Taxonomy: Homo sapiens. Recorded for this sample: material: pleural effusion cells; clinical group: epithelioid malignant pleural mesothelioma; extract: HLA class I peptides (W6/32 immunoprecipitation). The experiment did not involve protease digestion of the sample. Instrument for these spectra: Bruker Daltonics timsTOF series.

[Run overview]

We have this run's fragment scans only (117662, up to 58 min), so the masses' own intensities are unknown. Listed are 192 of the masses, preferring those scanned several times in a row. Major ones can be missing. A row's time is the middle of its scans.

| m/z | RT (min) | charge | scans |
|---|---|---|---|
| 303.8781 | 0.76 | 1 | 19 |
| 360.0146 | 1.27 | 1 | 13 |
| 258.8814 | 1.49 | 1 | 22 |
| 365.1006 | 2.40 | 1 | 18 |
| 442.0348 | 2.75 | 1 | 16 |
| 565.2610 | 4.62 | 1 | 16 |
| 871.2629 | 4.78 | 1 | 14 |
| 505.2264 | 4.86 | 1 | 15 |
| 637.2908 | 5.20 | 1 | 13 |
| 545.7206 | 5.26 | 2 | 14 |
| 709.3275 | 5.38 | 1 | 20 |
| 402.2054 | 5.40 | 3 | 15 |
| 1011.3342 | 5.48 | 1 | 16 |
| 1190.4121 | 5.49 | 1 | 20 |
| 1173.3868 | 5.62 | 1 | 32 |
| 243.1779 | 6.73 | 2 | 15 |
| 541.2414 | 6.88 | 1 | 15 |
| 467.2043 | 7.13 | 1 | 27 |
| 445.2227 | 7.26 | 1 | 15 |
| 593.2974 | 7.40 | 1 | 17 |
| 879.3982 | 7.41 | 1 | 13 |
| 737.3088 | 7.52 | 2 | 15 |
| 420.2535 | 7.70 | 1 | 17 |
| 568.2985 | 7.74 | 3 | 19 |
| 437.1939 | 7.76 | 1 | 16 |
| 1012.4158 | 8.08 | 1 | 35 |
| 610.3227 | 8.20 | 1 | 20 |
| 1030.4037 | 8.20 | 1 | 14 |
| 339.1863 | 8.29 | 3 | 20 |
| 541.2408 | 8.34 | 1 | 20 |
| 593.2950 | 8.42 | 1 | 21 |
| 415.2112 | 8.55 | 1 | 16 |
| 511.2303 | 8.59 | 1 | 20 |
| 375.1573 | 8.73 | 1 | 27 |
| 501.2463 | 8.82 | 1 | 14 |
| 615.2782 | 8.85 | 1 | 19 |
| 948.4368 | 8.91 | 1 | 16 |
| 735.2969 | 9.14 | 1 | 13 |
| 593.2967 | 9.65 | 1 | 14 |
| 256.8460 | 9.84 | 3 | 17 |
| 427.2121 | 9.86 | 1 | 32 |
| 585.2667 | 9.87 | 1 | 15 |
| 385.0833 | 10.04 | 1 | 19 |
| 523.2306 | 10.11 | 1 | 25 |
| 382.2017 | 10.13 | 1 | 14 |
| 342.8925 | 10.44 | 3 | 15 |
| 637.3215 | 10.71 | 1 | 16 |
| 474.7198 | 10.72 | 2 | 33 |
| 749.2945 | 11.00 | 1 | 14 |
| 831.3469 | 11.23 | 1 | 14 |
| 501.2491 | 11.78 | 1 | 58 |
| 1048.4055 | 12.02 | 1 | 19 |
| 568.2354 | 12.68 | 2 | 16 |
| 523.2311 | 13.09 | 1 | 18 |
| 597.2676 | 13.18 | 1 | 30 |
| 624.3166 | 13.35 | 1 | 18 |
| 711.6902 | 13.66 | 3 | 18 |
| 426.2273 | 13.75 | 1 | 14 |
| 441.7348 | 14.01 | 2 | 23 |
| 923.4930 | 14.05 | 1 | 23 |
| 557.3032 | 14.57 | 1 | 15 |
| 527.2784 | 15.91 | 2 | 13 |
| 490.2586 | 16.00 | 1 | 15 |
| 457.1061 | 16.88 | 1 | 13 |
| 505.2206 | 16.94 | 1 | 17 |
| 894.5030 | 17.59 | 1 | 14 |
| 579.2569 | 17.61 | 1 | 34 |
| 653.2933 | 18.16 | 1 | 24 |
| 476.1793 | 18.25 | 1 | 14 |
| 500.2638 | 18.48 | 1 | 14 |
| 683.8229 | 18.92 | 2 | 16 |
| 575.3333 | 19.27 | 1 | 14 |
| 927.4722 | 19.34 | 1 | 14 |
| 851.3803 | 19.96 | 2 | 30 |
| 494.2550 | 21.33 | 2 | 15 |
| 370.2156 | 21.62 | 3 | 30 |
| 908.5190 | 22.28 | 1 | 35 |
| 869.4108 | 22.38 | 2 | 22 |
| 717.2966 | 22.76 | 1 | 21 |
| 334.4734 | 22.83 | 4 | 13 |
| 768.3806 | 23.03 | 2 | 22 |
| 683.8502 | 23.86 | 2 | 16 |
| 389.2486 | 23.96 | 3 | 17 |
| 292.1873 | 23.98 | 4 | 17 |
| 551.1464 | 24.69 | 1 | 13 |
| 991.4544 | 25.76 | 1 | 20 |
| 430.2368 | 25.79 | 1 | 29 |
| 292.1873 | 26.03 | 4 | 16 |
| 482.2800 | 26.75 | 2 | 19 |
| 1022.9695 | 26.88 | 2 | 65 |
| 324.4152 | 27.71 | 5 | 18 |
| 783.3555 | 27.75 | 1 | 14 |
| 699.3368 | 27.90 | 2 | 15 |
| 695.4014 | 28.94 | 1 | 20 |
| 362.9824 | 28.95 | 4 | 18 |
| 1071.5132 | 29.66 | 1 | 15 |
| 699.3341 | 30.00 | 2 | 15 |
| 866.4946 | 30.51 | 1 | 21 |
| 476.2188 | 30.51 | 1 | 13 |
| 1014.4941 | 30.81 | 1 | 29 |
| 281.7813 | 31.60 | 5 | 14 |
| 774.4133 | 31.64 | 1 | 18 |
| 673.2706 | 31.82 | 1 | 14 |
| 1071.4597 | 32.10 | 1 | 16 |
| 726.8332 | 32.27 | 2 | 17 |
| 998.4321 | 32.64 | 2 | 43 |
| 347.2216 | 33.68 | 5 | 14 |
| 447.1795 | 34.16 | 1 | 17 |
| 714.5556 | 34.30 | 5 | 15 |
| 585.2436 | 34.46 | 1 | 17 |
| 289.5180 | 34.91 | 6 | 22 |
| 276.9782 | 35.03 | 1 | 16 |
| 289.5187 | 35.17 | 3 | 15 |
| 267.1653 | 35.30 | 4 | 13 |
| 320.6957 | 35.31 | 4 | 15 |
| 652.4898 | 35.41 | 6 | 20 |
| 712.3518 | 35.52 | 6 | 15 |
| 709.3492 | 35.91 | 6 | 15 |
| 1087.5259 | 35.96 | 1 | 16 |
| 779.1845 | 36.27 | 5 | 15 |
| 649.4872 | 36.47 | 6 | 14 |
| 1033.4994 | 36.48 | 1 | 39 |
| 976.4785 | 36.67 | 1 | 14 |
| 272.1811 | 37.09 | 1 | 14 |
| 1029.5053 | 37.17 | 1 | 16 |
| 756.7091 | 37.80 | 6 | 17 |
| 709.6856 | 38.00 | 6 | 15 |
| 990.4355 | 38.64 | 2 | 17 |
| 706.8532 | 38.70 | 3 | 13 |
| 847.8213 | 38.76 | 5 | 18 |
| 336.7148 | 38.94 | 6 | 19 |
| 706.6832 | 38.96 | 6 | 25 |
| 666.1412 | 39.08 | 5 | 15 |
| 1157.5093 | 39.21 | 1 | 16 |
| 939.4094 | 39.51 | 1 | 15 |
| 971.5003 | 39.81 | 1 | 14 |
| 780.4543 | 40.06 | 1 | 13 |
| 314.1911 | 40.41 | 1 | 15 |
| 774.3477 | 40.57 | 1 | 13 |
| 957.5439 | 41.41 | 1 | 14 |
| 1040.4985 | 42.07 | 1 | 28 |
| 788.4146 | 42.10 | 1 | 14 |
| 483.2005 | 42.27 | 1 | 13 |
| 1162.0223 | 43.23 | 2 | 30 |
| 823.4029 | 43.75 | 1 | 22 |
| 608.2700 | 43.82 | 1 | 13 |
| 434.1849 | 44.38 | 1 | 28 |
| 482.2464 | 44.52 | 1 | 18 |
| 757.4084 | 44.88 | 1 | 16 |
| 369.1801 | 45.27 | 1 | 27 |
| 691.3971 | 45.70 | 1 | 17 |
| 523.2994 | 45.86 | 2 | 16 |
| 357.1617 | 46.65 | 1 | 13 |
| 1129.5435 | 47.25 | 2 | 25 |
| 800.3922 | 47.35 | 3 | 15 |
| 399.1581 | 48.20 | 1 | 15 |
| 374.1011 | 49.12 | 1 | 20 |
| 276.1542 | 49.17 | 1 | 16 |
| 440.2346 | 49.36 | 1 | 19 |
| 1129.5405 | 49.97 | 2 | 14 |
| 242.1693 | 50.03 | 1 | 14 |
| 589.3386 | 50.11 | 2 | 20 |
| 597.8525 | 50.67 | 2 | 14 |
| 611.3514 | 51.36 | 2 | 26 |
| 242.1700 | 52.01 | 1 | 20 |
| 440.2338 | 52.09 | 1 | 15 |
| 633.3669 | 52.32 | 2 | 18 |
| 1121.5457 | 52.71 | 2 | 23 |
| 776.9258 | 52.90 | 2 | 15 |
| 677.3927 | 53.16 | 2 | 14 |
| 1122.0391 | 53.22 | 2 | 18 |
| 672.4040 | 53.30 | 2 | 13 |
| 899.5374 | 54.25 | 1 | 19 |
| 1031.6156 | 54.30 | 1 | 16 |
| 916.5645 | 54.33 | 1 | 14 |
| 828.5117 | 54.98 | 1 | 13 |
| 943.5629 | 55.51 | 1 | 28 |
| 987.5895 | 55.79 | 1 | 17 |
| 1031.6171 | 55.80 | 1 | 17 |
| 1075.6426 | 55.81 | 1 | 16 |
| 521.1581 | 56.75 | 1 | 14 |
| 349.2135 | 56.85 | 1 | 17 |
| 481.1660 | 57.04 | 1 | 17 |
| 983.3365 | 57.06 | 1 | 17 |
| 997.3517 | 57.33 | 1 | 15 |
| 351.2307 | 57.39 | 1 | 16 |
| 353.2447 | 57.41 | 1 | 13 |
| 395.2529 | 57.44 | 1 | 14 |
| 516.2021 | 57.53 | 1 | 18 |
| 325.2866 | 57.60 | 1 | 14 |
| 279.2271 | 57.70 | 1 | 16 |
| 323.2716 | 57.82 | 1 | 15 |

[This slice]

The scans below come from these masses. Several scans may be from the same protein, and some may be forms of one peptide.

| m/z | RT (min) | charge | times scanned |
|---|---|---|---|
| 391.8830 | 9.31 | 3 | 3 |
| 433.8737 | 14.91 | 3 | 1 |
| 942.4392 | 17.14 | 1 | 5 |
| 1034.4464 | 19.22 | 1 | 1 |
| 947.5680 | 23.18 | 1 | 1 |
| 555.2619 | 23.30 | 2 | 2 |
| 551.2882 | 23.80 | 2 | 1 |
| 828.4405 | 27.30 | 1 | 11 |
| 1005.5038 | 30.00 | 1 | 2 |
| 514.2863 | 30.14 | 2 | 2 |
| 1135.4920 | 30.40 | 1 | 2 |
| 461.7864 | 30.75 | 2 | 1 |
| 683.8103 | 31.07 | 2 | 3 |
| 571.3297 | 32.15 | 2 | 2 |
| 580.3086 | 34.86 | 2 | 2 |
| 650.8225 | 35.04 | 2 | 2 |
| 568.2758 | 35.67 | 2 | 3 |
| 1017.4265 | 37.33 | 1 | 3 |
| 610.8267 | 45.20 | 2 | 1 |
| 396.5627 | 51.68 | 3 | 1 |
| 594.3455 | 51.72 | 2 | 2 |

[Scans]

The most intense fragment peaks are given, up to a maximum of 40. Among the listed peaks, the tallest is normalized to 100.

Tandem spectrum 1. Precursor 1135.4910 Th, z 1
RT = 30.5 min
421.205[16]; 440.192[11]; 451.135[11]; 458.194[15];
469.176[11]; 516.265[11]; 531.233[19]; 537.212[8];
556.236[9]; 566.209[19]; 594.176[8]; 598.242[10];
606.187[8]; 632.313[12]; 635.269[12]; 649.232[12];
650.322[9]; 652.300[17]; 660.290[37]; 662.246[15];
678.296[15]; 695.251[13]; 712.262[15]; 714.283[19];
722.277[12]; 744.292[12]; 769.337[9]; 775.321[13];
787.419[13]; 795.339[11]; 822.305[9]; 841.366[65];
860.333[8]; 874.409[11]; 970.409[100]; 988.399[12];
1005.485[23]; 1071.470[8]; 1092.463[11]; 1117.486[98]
Annotation: 458.194 (y3), 531.233 (b5), 678.296 (b6), 841.366 (b7), 970.409 (b8), 860.333 (y7-H2O), 660.290 (b6-H2O), 1117.486 (parent-H2O)
Possible identities:
1. KEDGTFYEF, confident

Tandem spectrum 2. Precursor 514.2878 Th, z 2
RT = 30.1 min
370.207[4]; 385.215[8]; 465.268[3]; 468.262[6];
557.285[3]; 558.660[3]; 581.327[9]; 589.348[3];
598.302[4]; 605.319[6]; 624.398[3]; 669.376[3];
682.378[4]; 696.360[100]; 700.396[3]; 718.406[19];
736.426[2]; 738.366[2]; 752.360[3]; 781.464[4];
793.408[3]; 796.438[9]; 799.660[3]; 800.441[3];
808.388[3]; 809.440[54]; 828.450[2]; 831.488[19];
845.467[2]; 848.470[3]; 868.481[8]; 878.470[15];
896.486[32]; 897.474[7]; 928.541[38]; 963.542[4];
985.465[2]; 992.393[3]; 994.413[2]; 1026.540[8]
Annotation: 928.541 (y8), 385.215 (b3), 581.327 (b5), 696.360 (b6), 809.440 (b7), 896.486 (b8), 781.464 (y7-H2O), 878.470 (b8-H2O), 868.481 (a8)
Possible identities:
1. VERPVDISL, confident

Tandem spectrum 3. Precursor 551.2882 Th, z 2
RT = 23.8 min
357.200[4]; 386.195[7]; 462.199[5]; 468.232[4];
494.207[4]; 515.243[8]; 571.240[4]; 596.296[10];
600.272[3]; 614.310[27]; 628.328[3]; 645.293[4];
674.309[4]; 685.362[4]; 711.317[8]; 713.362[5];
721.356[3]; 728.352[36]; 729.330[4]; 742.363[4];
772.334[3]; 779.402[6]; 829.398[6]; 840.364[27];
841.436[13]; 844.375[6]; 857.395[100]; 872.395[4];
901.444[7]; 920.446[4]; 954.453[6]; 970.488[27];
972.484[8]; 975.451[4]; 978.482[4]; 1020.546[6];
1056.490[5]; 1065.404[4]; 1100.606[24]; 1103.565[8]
Annotation: 674.309 (y6), 901.444 (y8), 614.310 (b6), 729.330 (b7), 857.395 (b8), 970.488 (b9), 596.296 (b6-H2O), 711.317 (b7-H2O), 840.364 (b8-NH3), 829.398 (a8)
Possible identities:
1. TVNIDADQLL, tentative
2. SLQVADQDLL, tentative

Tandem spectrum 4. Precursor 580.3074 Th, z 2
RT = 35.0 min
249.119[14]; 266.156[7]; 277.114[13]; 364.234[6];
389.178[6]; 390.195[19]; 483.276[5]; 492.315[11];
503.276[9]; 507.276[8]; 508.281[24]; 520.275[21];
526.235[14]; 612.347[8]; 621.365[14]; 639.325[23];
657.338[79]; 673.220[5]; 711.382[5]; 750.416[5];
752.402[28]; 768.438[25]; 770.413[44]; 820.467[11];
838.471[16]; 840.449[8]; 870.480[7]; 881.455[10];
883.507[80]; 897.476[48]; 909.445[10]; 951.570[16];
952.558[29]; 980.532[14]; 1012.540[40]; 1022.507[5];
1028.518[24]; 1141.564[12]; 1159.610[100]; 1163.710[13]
Annotation: 520.275 (y4), 657.338 (y5), 770.413 (y6), 883.507 (y7), 1012.540 (y8), 277.114 (b2), 390.195 (b3), 503.276 (b4), 768.438 (b6), 897.476 (b7), 1028.518 (b8), 639.325 (y5-H2O), 752.402 (y6-H2O), 750.416 (b6-H2O), 249.119 (a2), 1159.610 (parent), 266.156 (int. HK), 364.234 (int. LLH), 389.178 (int. KEM), 508.281 (int. LHKE), 526.235 (int. HKEM)
Possible identities:
1. FELLHKEML, confident

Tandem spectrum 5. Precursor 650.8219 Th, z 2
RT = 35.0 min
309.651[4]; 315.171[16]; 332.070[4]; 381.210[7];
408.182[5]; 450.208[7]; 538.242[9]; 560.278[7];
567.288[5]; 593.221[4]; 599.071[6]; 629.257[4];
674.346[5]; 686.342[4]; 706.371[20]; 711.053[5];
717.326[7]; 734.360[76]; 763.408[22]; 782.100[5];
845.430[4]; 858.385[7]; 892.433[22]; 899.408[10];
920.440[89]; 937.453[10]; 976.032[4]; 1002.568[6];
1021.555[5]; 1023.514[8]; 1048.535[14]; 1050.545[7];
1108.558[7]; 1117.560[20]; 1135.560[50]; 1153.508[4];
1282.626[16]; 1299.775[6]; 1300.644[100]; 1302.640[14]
Annotation: 381.210 (y3), 567.288 (y4), 763.408 (y6), 538.242 (b4), 734.360 (b6), 920.440 (b7), 1048.535 (b8), 1135.560 (b9), 717.326 (b6-NH3), 1117.560 (b9-H2O), 706.371 (a6), 892.433 (a7), 1300.644 (parent)
Possible identities:
1. RSMYPVWKSF, confident

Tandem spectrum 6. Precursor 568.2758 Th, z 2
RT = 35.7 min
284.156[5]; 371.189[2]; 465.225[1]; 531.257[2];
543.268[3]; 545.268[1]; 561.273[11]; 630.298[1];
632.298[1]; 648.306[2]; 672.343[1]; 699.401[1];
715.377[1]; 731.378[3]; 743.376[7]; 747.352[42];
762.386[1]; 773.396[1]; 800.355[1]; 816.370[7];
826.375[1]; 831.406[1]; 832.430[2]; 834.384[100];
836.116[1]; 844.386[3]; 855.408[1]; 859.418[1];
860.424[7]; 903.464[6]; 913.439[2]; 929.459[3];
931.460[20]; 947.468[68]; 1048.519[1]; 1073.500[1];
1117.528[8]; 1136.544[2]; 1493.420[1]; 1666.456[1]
Annotation: 561.273 (y4), 747.352 (y5), 834.384 (y6), 947.468 (y7), 1048.519 (y8), 731.378 (b6), 860.424 (b7), 931.460 (b8), 543.268 (y4-H2O), 816.370 (y6-H2O), 929.459 (y7-H2O), 465.225 (y7-H2O++), 284.156 (b3-H2O), 371.189 (b4-H2O), 913.439 (b8-H2O), 832.430 (a7), 903.464 (a8)
Possible identities:
1. STLSWREAW, confident

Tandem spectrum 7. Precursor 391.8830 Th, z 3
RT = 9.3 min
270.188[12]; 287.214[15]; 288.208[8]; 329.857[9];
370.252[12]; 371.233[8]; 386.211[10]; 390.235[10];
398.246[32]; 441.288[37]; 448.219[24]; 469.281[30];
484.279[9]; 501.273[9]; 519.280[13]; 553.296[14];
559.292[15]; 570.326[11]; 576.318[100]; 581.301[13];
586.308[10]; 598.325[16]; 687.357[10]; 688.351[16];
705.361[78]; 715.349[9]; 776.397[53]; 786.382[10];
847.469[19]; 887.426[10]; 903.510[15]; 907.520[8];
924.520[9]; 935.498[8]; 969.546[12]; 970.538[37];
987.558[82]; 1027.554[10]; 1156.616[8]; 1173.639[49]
Annotation: 448.219 (y3), 576.318 (y4), 705.361 (y5), 776.397 (y6), 270.188 (b2), 398.246 (b3), 469.281 (b4), 598.325 (b5), 969.546 (b8), 559.292 (y4-NH3), 687.357 (y5-H2O), 887.426 (y7-NH3), 581.301 (b5-NH3), 370.252 (a3), 441.288 (a4), 570.326 (a5), 386.211 (parent-NH3+++), 1173.639 (parent), 501.273 (int. EKRS)
Possible identities:
1. RLQAEKRSW, confident

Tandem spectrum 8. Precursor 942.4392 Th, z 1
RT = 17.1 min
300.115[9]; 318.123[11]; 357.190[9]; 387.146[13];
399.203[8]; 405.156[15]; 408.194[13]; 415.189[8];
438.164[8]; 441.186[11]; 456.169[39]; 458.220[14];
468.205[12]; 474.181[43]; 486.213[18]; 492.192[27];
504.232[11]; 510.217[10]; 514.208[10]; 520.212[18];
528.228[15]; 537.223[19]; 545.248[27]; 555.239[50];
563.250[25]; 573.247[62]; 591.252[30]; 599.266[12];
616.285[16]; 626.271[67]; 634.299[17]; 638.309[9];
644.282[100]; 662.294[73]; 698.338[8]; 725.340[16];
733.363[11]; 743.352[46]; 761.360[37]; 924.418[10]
Annotation: 318.123 (b3), 405.156 (b4), 492.192 (b5), 591.252 (b6), 662.294 (b7), 761.360 (b8), 387.146 (b4-H2O), 474.181 (b5-H2O), 573.247 (b6-H2O), 644.282 (b7-H2O), 743.352 (b8-H2O), 634.299 (a7), 733.363 (a8), 924.418 (parent-H2O)
Possible identities:
1. STESSVAVY, confident

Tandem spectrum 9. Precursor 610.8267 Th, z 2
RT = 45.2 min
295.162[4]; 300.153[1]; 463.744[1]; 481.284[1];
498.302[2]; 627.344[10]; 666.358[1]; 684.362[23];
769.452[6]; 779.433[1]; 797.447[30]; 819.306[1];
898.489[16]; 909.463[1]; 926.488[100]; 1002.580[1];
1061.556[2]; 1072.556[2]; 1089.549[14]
Annotation: 295.162 (y2), 498.302 (b4), 627.344 (b5), 684.362 (b6), 797.447 (b7), 926.488 (b8), 463.744 (b8++), 1089.549 (b9), 666.358 (b6-H2O), 779.433 (b7-H2O), 909.463 (b8-NH3), 769.452 (a7), 898.489 (a8), 1061.556 (a9), 300.153 (int. LEG)
Possible identities:
1. REVLEGLEYL, fairly confident

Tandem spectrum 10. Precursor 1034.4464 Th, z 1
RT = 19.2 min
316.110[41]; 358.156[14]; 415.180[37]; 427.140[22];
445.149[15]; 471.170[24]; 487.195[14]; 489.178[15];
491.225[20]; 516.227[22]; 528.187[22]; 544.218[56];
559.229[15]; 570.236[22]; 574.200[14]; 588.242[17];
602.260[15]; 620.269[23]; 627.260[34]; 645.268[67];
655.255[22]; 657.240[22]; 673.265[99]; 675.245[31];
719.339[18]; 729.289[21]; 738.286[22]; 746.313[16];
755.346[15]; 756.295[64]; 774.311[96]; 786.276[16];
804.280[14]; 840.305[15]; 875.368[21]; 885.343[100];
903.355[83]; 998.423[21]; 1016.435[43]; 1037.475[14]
Annotation: 491.225 (y4), 620.269 (y5), 719.339 (y6), 316.110 (b3), 415.180 (b4), 544.218 (b5), 673.265 (b6), 774.311 (b7), 903.355 (b8), 602.260 (y5-H2O), 655.255 (b6-H2O), 756.295 (b7-H2O), 885.343 (b8-H2O), 516.227 (a5), 645.268 (a6), 746.313 (a7), 1016.435 (parent-H2O), 358.156 (int. EEV), 487.195 (int. EEVE), 489.178 (int. EETE)
Possible identities:
1. GEEVEETEL, confident

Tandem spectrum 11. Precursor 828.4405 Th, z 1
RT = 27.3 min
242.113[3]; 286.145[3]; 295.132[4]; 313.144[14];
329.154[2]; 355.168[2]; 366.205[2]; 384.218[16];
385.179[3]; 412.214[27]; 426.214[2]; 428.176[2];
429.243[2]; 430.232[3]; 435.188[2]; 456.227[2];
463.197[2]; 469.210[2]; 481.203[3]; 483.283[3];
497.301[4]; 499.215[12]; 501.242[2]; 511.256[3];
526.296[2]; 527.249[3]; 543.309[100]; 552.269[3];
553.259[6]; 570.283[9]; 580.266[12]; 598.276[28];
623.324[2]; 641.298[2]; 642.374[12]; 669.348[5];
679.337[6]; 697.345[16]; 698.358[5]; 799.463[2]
Annotation: 543.309 (y6), 642.374 (y7), 527.249 (b6), 598.276 (b7), 697.345 (b8), 580.266 (b7-H2O), 679.337 (b8-H2O), 570.283 (a7), 669.348 (a8), 242.113 (int. PGS), 313.144 (int. PGSA), 412.214 (int. PGSAV), 698.358 (b8 isotope)
Possible identities:
1. GEVPGSAVL, confident

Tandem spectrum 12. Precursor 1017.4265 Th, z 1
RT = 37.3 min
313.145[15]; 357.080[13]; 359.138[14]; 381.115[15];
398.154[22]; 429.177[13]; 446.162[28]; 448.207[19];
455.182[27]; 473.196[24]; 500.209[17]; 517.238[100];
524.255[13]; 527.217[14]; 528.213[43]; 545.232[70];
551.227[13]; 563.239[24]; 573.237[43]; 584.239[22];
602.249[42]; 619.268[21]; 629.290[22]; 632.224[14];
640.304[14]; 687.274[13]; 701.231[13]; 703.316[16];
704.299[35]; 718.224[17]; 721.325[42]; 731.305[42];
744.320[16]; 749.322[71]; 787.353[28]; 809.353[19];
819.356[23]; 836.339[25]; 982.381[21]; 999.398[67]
Annotation: 473.196 (y4), 629.290 (y6), 744.320 (y7), 446.162 (b4), 545.232 (b5), 602.249 (b6), 749.322 (b7), 836.339 (b8), 455.182 (y4-H2O), 527.217 (b5-H2O), 584.239 (b6-H2O), 731.305 (b7-H2O), 517.238 (a5), 721.325 (a7), 999.398 (parent-H2O)
Possible identities:
1. WSDGVGFSY, confident

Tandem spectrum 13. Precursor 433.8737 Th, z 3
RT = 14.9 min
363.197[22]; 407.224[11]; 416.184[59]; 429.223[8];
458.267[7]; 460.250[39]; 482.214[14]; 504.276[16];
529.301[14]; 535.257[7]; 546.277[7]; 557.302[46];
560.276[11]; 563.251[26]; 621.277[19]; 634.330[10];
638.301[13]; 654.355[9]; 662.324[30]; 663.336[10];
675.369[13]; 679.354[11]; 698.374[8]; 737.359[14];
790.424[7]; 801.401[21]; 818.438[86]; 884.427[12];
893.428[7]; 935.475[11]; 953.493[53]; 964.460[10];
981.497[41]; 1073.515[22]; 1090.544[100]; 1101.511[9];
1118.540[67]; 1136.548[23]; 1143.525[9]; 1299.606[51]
Annotation: 482.214 (y3), 638.301 (y4), 737.359 (y5), 884.427 (y6), 1143.525 (y9), 416.184 (b4), 563.251 (b5), 662.324 (b6), 818.438 (b7), 981.497 (b8), 1118.540 (b9), 621.277 (y4-NH3), 801.401 (b7-NH3), 964.460 (b8-NH3), 1101.511 (b9-NH3), 535.257 (a5), 634.330 (a6), 790.424 (a7), 953.493 (a8), 1090.544 (a9), 1299.606 (parent), 663.336 (b6 isotope)
Possible identities:
1. RSGDFVRYHY, confident

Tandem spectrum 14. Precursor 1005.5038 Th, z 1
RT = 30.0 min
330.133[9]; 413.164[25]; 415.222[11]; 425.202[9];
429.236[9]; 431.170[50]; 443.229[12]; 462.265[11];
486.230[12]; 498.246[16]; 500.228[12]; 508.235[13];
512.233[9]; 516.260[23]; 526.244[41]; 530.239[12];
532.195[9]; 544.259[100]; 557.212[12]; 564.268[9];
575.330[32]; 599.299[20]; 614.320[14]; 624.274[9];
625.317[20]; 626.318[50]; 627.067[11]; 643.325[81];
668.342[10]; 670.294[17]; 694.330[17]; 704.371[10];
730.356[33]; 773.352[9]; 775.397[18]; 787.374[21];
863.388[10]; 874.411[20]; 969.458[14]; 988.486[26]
Annotation: 462.265 (y5), 575.330 (y6), 704.371 (y7), 775.397 (y8), 431.170 (b4), 544.259 (b5), 643.325 (b6), 730.356 (b7), 787.374 (b8), 874.411 (b9), 526.244 (b5-H2O), 625.317 (b6-H2O), 516.260 (a5), 988.486 (parent-NH3), 429.236 (int. ELVS)
Possible identities:
1. TEAELVSGSL, confident

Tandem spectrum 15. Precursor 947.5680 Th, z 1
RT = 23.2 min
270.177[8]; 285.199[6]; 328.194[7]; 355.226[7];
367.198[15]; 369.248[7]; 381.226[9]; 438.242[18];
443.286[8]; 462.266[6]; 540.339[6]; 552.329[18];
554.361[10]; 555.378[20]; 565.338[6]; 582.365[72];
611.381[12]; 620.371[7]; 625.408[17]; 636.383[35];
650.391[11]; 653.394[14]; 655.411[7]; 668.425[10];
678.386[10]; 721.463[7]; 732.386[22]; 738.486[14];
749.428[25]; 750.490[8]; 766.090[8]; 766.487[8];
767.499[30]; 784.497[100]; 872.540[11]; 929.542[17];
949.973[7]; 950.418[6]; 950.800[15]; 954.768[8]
Annotation: 678.386 (y6), 749.428 (y7), 270.177 (b3), 369.248 (b4), 582.365 (b6), 653.394 (b7), 766.487 (b8), 732.386 (y7-NH3), 565.338 (b6-NH3), 636.383 (b7-NH3), 625.408 (a7), 738.486 (a8), 929.542 (parent-H2O)
Possible identities:
1. VVAVGRALY, confident

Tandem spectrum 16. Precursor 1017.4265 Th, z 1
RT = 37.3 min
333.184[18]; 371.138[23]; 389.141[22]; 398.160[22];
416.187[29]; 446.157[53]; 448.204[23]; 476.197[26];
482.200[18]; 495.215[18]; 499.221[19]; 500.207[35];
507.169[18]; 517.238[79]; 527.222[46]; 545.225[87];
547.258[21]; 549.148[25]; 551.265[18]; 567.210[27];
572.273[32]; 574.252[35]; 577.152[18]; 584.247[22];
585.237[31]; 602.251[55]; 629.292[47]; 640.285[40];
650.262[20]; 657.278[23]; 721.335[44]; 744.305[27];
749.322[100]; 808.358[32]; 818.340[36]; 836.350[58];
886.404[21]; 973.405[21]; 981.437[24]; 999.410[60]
Same precursor as scan 12 and at about the same time. Recurring here: that scan's b4, b5, b6, b7, b8, y6 and y7.
Annotation: 416.187 (y3), 572.273 (y5), 629.292 (y6), 744.305 (y7), 389.141 (b3), 446.157 (b4), 545.225 (b5), 602.251 (b6), 749.322 (b7), 836.350 (b8), 527.222 (b5-H2O), 584.247 (b6-H2O), 818.340 (b8-H2O), 517.238 (a5), 574.252 (a6), 808.358 (a8), 999.410 (parent-H2O)
Possible identities:
1. WSDGVGFSY, confident

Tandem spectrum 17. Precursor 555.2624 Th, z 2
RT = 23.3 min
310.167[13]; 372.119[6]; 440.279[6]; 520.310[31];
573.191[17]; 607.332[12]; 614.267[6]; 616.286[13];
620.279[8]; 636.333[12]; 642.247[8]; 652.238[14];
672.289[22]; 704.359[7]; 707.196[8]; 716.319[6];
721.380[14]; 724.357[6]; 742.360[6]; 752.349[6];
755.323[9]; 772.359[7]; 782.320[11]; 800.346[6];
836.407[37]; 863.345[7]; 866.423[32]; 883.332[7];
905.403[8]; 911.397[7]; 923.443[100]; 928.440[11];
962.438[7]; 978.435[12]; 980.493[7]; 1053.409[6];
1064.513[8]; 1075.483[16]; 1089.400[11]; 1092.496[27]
Annotation: 310.167 (y2), 520.310 (y4), 607.332 (y5), 721.380 (y6), 836.407 (y7), 923.443 (y8), 800.346 (b7), 928.440 (b8), 704.359 (y6-NH3), 905.403 (y8-H2O), 573.191 (b5-NH3), 782.320 (b7-H2O), 911.397 (b8-NH3), 772.359 (a7)
Possible identities:
1. WSDNSPLKY, confident

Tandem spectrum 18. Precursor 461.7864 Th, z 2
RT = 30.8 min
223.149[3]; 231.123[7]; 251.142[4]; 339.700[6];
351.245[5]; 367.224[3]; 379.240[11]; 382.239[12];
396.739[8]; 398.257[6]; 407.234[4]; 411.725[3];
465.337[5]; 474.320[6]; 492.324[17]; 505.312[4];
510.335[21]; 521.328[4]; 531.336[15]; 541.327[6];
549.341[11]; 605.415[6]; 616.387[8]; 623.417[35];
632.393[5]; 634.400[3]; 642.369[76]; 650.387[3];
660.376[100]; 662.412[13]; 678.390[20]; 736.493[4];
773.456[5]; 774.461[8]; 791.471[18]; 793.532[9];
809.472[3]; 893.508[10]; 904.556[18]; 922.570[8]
Annotation: 382.239 (y3), 510.335 (y4), 623.417 (y5), 736.493 (y6), 793.532 (y7), 541.327 (b5), 678.390 (b6), 339.700 (b6++), 791.471 (b7), 492.324 (y4-H2O), 660.376 (b6-H2O), 773.456 (b7-H2O), 774.461 (b7-NH3), 650.387 (a6), 922.570 (parent), 379.240 (int. IKH)
Possible identities:
1. EGLIKHIL, confident

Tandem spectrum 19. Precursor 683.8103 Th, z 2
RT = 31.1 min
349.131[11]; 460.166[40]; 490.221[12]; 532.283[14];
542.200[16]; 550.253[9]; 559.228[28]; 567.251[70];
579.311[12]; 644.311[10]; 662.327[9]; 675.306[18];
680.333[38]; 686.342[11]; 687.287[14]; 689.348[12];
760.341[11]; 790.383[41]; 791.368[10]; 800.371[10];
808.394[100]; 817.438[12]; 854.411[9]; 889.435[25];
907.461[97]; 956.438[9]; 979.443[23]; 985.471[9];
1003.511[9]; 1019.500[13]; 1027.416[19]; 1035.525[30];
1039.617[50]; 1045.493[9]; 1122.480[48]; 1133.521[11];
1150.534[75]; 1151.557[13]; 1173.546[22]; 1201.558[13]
Annotation: 567.251 (y4), 680.333 (y5), 808.394 (y6), 907.461 (y7), 1035.525 (y8), 1150.534 (y9), 460.166 (b4), 559.228 (b5), 687.287 (b6), 800.371 (b7), 1201.558 (b10), 662.327 (y5-H2O), 790.383 (y6-H2O), 791.368 (y6-NH3), 889.435 (y7-H2O), 1133.521 (y9-NH3), 542.200 (b5-NH3), 1173.546 (a10), 675.306 (parent-NH3++)
Possible identities:
1. SEDQVQIHTYF, confident

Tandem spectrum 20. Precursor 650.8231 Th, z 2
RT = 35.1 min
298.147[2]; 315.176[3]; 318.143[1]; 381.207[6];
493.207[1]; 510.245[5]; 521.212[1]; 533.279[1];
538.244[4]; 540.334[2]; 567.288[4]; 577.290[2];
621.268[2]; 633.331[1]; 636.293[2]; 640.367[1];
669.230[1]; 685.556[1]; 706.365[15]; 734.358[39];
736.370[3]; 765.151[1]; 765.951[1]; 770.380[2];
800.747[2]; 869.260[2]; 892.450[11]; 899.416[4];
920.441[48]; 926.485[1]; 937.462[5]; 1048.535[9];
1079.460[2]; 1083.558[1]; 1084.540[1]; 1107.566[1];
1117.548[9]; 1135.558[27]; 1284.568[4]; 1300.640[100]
The same precursor as scan 5 and at about the same time. The peaks in common include that scan's b4, b6, b7, b8, b9, y3 and y4.
Annotation: 381.207 (y3), 567.288 (y4), 926.485 (y7), 538.244 (b4), 318.143 (b5++), 734.358 (b6), 920.441 (b7), 1048.535 (b8), 1135.558 (b9), 521.212 (b4-NH3), 1117.548 (b9-H2O), 510.245 (a4), 706.365 (a6), 892.450 (a7), 1107.566 (a9), 1300.640 (parent), 315.176 (int. WK)
Possible identities:
1. RSMYPVWKSF, confident

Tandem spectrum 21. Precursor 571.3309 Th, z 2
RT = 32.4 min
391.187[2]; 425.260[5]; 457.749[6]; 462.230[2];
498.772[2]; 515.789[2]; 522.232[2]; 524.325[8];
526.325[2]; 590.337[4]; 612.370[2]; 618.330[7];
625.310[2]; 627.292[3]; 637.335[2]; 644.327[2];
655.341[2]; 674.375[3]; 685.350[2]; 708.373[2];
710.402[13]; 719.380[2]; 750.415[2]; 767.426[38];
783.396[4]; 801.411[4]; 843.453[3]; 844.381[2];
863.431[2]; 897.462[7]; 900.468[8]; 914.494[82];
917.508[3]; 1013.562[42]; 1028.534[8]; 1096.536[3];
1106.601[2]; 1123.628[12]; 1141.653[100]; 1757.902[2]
Annotation: 425.260 (y3), 524.325 (y4), 710.402 (y5), 767.426 (y6), 914.494 (y7), 457.749 (y7++), 1013.562 (y8), 618.330 (b5), 897.462 (y7-NH3), 498.772 (y8-NH3++), 590.337 (a5), 1141.653 (parent)
Possible identities:
1. KVFGWVHRL, confident

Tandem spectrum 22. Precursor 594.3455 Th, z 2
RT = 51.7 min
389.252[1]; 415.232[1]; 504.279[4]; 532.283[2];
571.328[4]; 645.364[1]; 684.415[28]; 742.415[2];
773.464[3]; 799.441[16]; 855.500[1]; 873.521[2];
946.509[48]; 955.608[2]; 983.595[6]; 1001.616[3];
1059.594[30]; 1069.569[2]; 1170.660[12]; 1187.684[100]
Annotation: 415.232 (y3), 571.328 (y4), 684.415 (y5), 799.441 (y6), 946.509 (y7), 1059.594 (y8), 389.252 (b3), 504.279 (b4), 773.464 (b6), 983.595 (b8), 955.608 (a8), 1187.684 (parent), 532.283 (int. FDIR)
Possible identities:
1. KLFDIRPIW, confident

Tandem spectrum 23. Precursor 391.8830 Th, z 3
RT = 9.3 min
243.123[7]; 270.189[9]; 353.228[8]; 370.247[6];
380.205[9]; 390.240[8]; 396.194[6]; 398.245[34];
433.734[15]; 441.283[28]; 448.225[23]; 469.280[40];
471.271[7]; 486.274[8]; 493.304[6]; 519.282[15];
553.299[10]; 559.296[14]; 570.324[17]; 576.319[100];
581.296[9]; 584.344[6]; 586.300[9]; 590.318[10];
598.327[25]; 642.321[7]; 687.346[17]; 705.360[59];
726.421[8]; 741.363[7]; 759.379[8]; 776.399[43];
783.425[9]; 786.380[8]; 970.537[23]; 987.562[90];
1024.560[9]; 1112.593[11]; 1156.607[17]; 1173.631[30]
The same precursor as scan 7 and at about the same time. Recurring here: that scan's b2, b3, b4, b5, y3, y4, y5 and y6.
Annotation: 448.225 (y3), 576.319 (y4), 705.360 (y5), 776.399 (y6), 270.189 (b2), 398.245 (b3), 469.280 (b4), 598.327 (b5), 726.421 (b6), 559.296 (y4-NH3), 687.346 (y5-H2O), 759.379 (y6-NH3), 581.296 (b5-NH3), 370.247 (a3), 441.283 (a4), 570.324 (a5), 1173.631 (parent)
Possible identities:
1. RLQAEKRSW, confident

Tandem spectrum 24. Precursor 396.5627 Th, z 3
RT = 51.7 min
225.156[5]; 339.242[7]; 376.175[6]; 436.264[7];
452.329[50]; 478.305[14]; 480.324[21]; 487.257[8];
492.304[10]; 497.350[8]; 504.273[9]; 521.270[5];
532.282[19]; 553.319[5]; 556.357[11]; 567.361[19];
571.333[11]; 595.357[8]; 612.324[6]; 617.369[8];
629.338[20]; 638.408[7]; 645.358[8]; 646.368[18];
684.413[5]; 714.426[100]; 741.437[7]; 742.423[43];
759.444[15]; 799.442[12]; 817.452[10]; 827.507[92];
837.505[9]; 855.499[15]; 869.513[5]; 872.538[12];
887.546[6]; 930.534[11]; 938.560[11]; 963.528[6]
The same neutral mass and time as scan 22, whose b4, y4, y5 and y6 are here too. So it is probably the same peptide, although on its own this scan gives no match.
Annotation: -
Possible identities: unknown

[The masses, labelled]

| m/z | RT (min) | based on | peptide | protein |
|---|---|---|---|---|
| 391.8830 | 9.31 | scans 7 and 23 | RLQAEKRSW | MRC2 |
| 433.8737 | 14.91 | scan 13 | RSGDFVRYHY | FKBP9 |
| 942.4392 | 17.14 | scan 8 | STESSVAVY | NARS1 |
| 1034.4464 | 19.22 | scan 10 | GEEVEETEL | DDB1 |
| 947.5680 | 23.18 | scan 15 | VVAVGRALY | DDB1 |
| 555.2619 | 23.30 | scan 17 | WSDNSPLKY | MRC2 |
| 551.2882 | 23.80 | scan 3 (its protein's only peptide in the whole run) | TVNIDADQLL (uncertain) | ERVK-5, if the peptide is right (rests on one peptide) |
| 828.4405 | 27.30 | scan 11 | GEVPGSAVL | FKBP9 (or a close relative) |
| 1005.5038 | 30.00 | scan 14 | TEAELVSGSL | FCHSD2 |
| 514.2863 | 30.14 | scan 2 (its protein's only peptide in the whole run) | VERPVDISL | SH3BP2 (rests on one peptide) |
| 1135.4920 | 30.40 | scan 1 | KEDGTFYEF | NARS1 |
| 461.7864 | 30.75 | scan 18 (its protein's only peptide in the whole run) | EGLIKHIL | OCRL (rests on one peptide) |
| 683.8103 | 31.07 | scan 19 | SEDQVQIHTYF | FKBP9 |
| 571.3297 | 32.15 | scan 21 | KVFGWVHRL | NARS1 |
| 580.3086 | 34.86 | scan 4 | FELLHKEML | DDB1 |
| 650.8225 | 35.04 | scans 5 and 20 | RSMYPVWKSF | FCHSD2 |
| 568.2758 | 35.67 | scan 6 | STLSWREAW | MRC2 |
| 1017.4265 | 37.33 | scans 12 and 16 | WSDGVGFSY | MRC2 |
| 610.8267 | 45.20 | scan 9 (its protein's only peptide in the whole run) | REVLEGLEYL | OXSR1 (rests on one peptide) |
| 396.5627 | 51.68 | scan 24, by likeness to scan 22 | KLFDIRPIW | GTF3C5 |
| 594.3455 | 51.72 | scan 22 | KLFDIRPIW | GTF3C5 |

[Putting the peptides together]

- Scans 1, 8 and 21: 3 peptides of Asparagine--tRNA ligase, cytoplasmic (NARS1, O43776). These scans cover residues 129-137, 174-182 and 407-415 of its 548 residues.
- Scans 4, 10 and 15: 3 peptides of DNA damage-binding protein 1 (DDB1, Q16531). These scans cover residues 440-448, 509-517 and 574-582 of its 1140 residues.
- Scans 5, 14 and 20: 2 peptides of F-BAR and double SH3 domains protein 2 (FCHSD2, O94868). These scans cover residues 81-90 and 554-563 of its 740 residues.
- Scans 6, 7, 12, 16, 17 and 23: 4 peptides of C-type mannose receptor 2 (MRC2, Q9UBG0). These scans cover residues 255-263, 311-319, 395-403 and 761-769 of its 1479 residues.
- Scans 11, 13 and 19: 3 peptides of Peptidyl-prolyl cis-trans isomerase FKBP9 (FKBP9, O95302). These scans cover residues 52-61, 144-154 and 459-467 of its 570 residues. 1 of the peptides could also come from a close relative.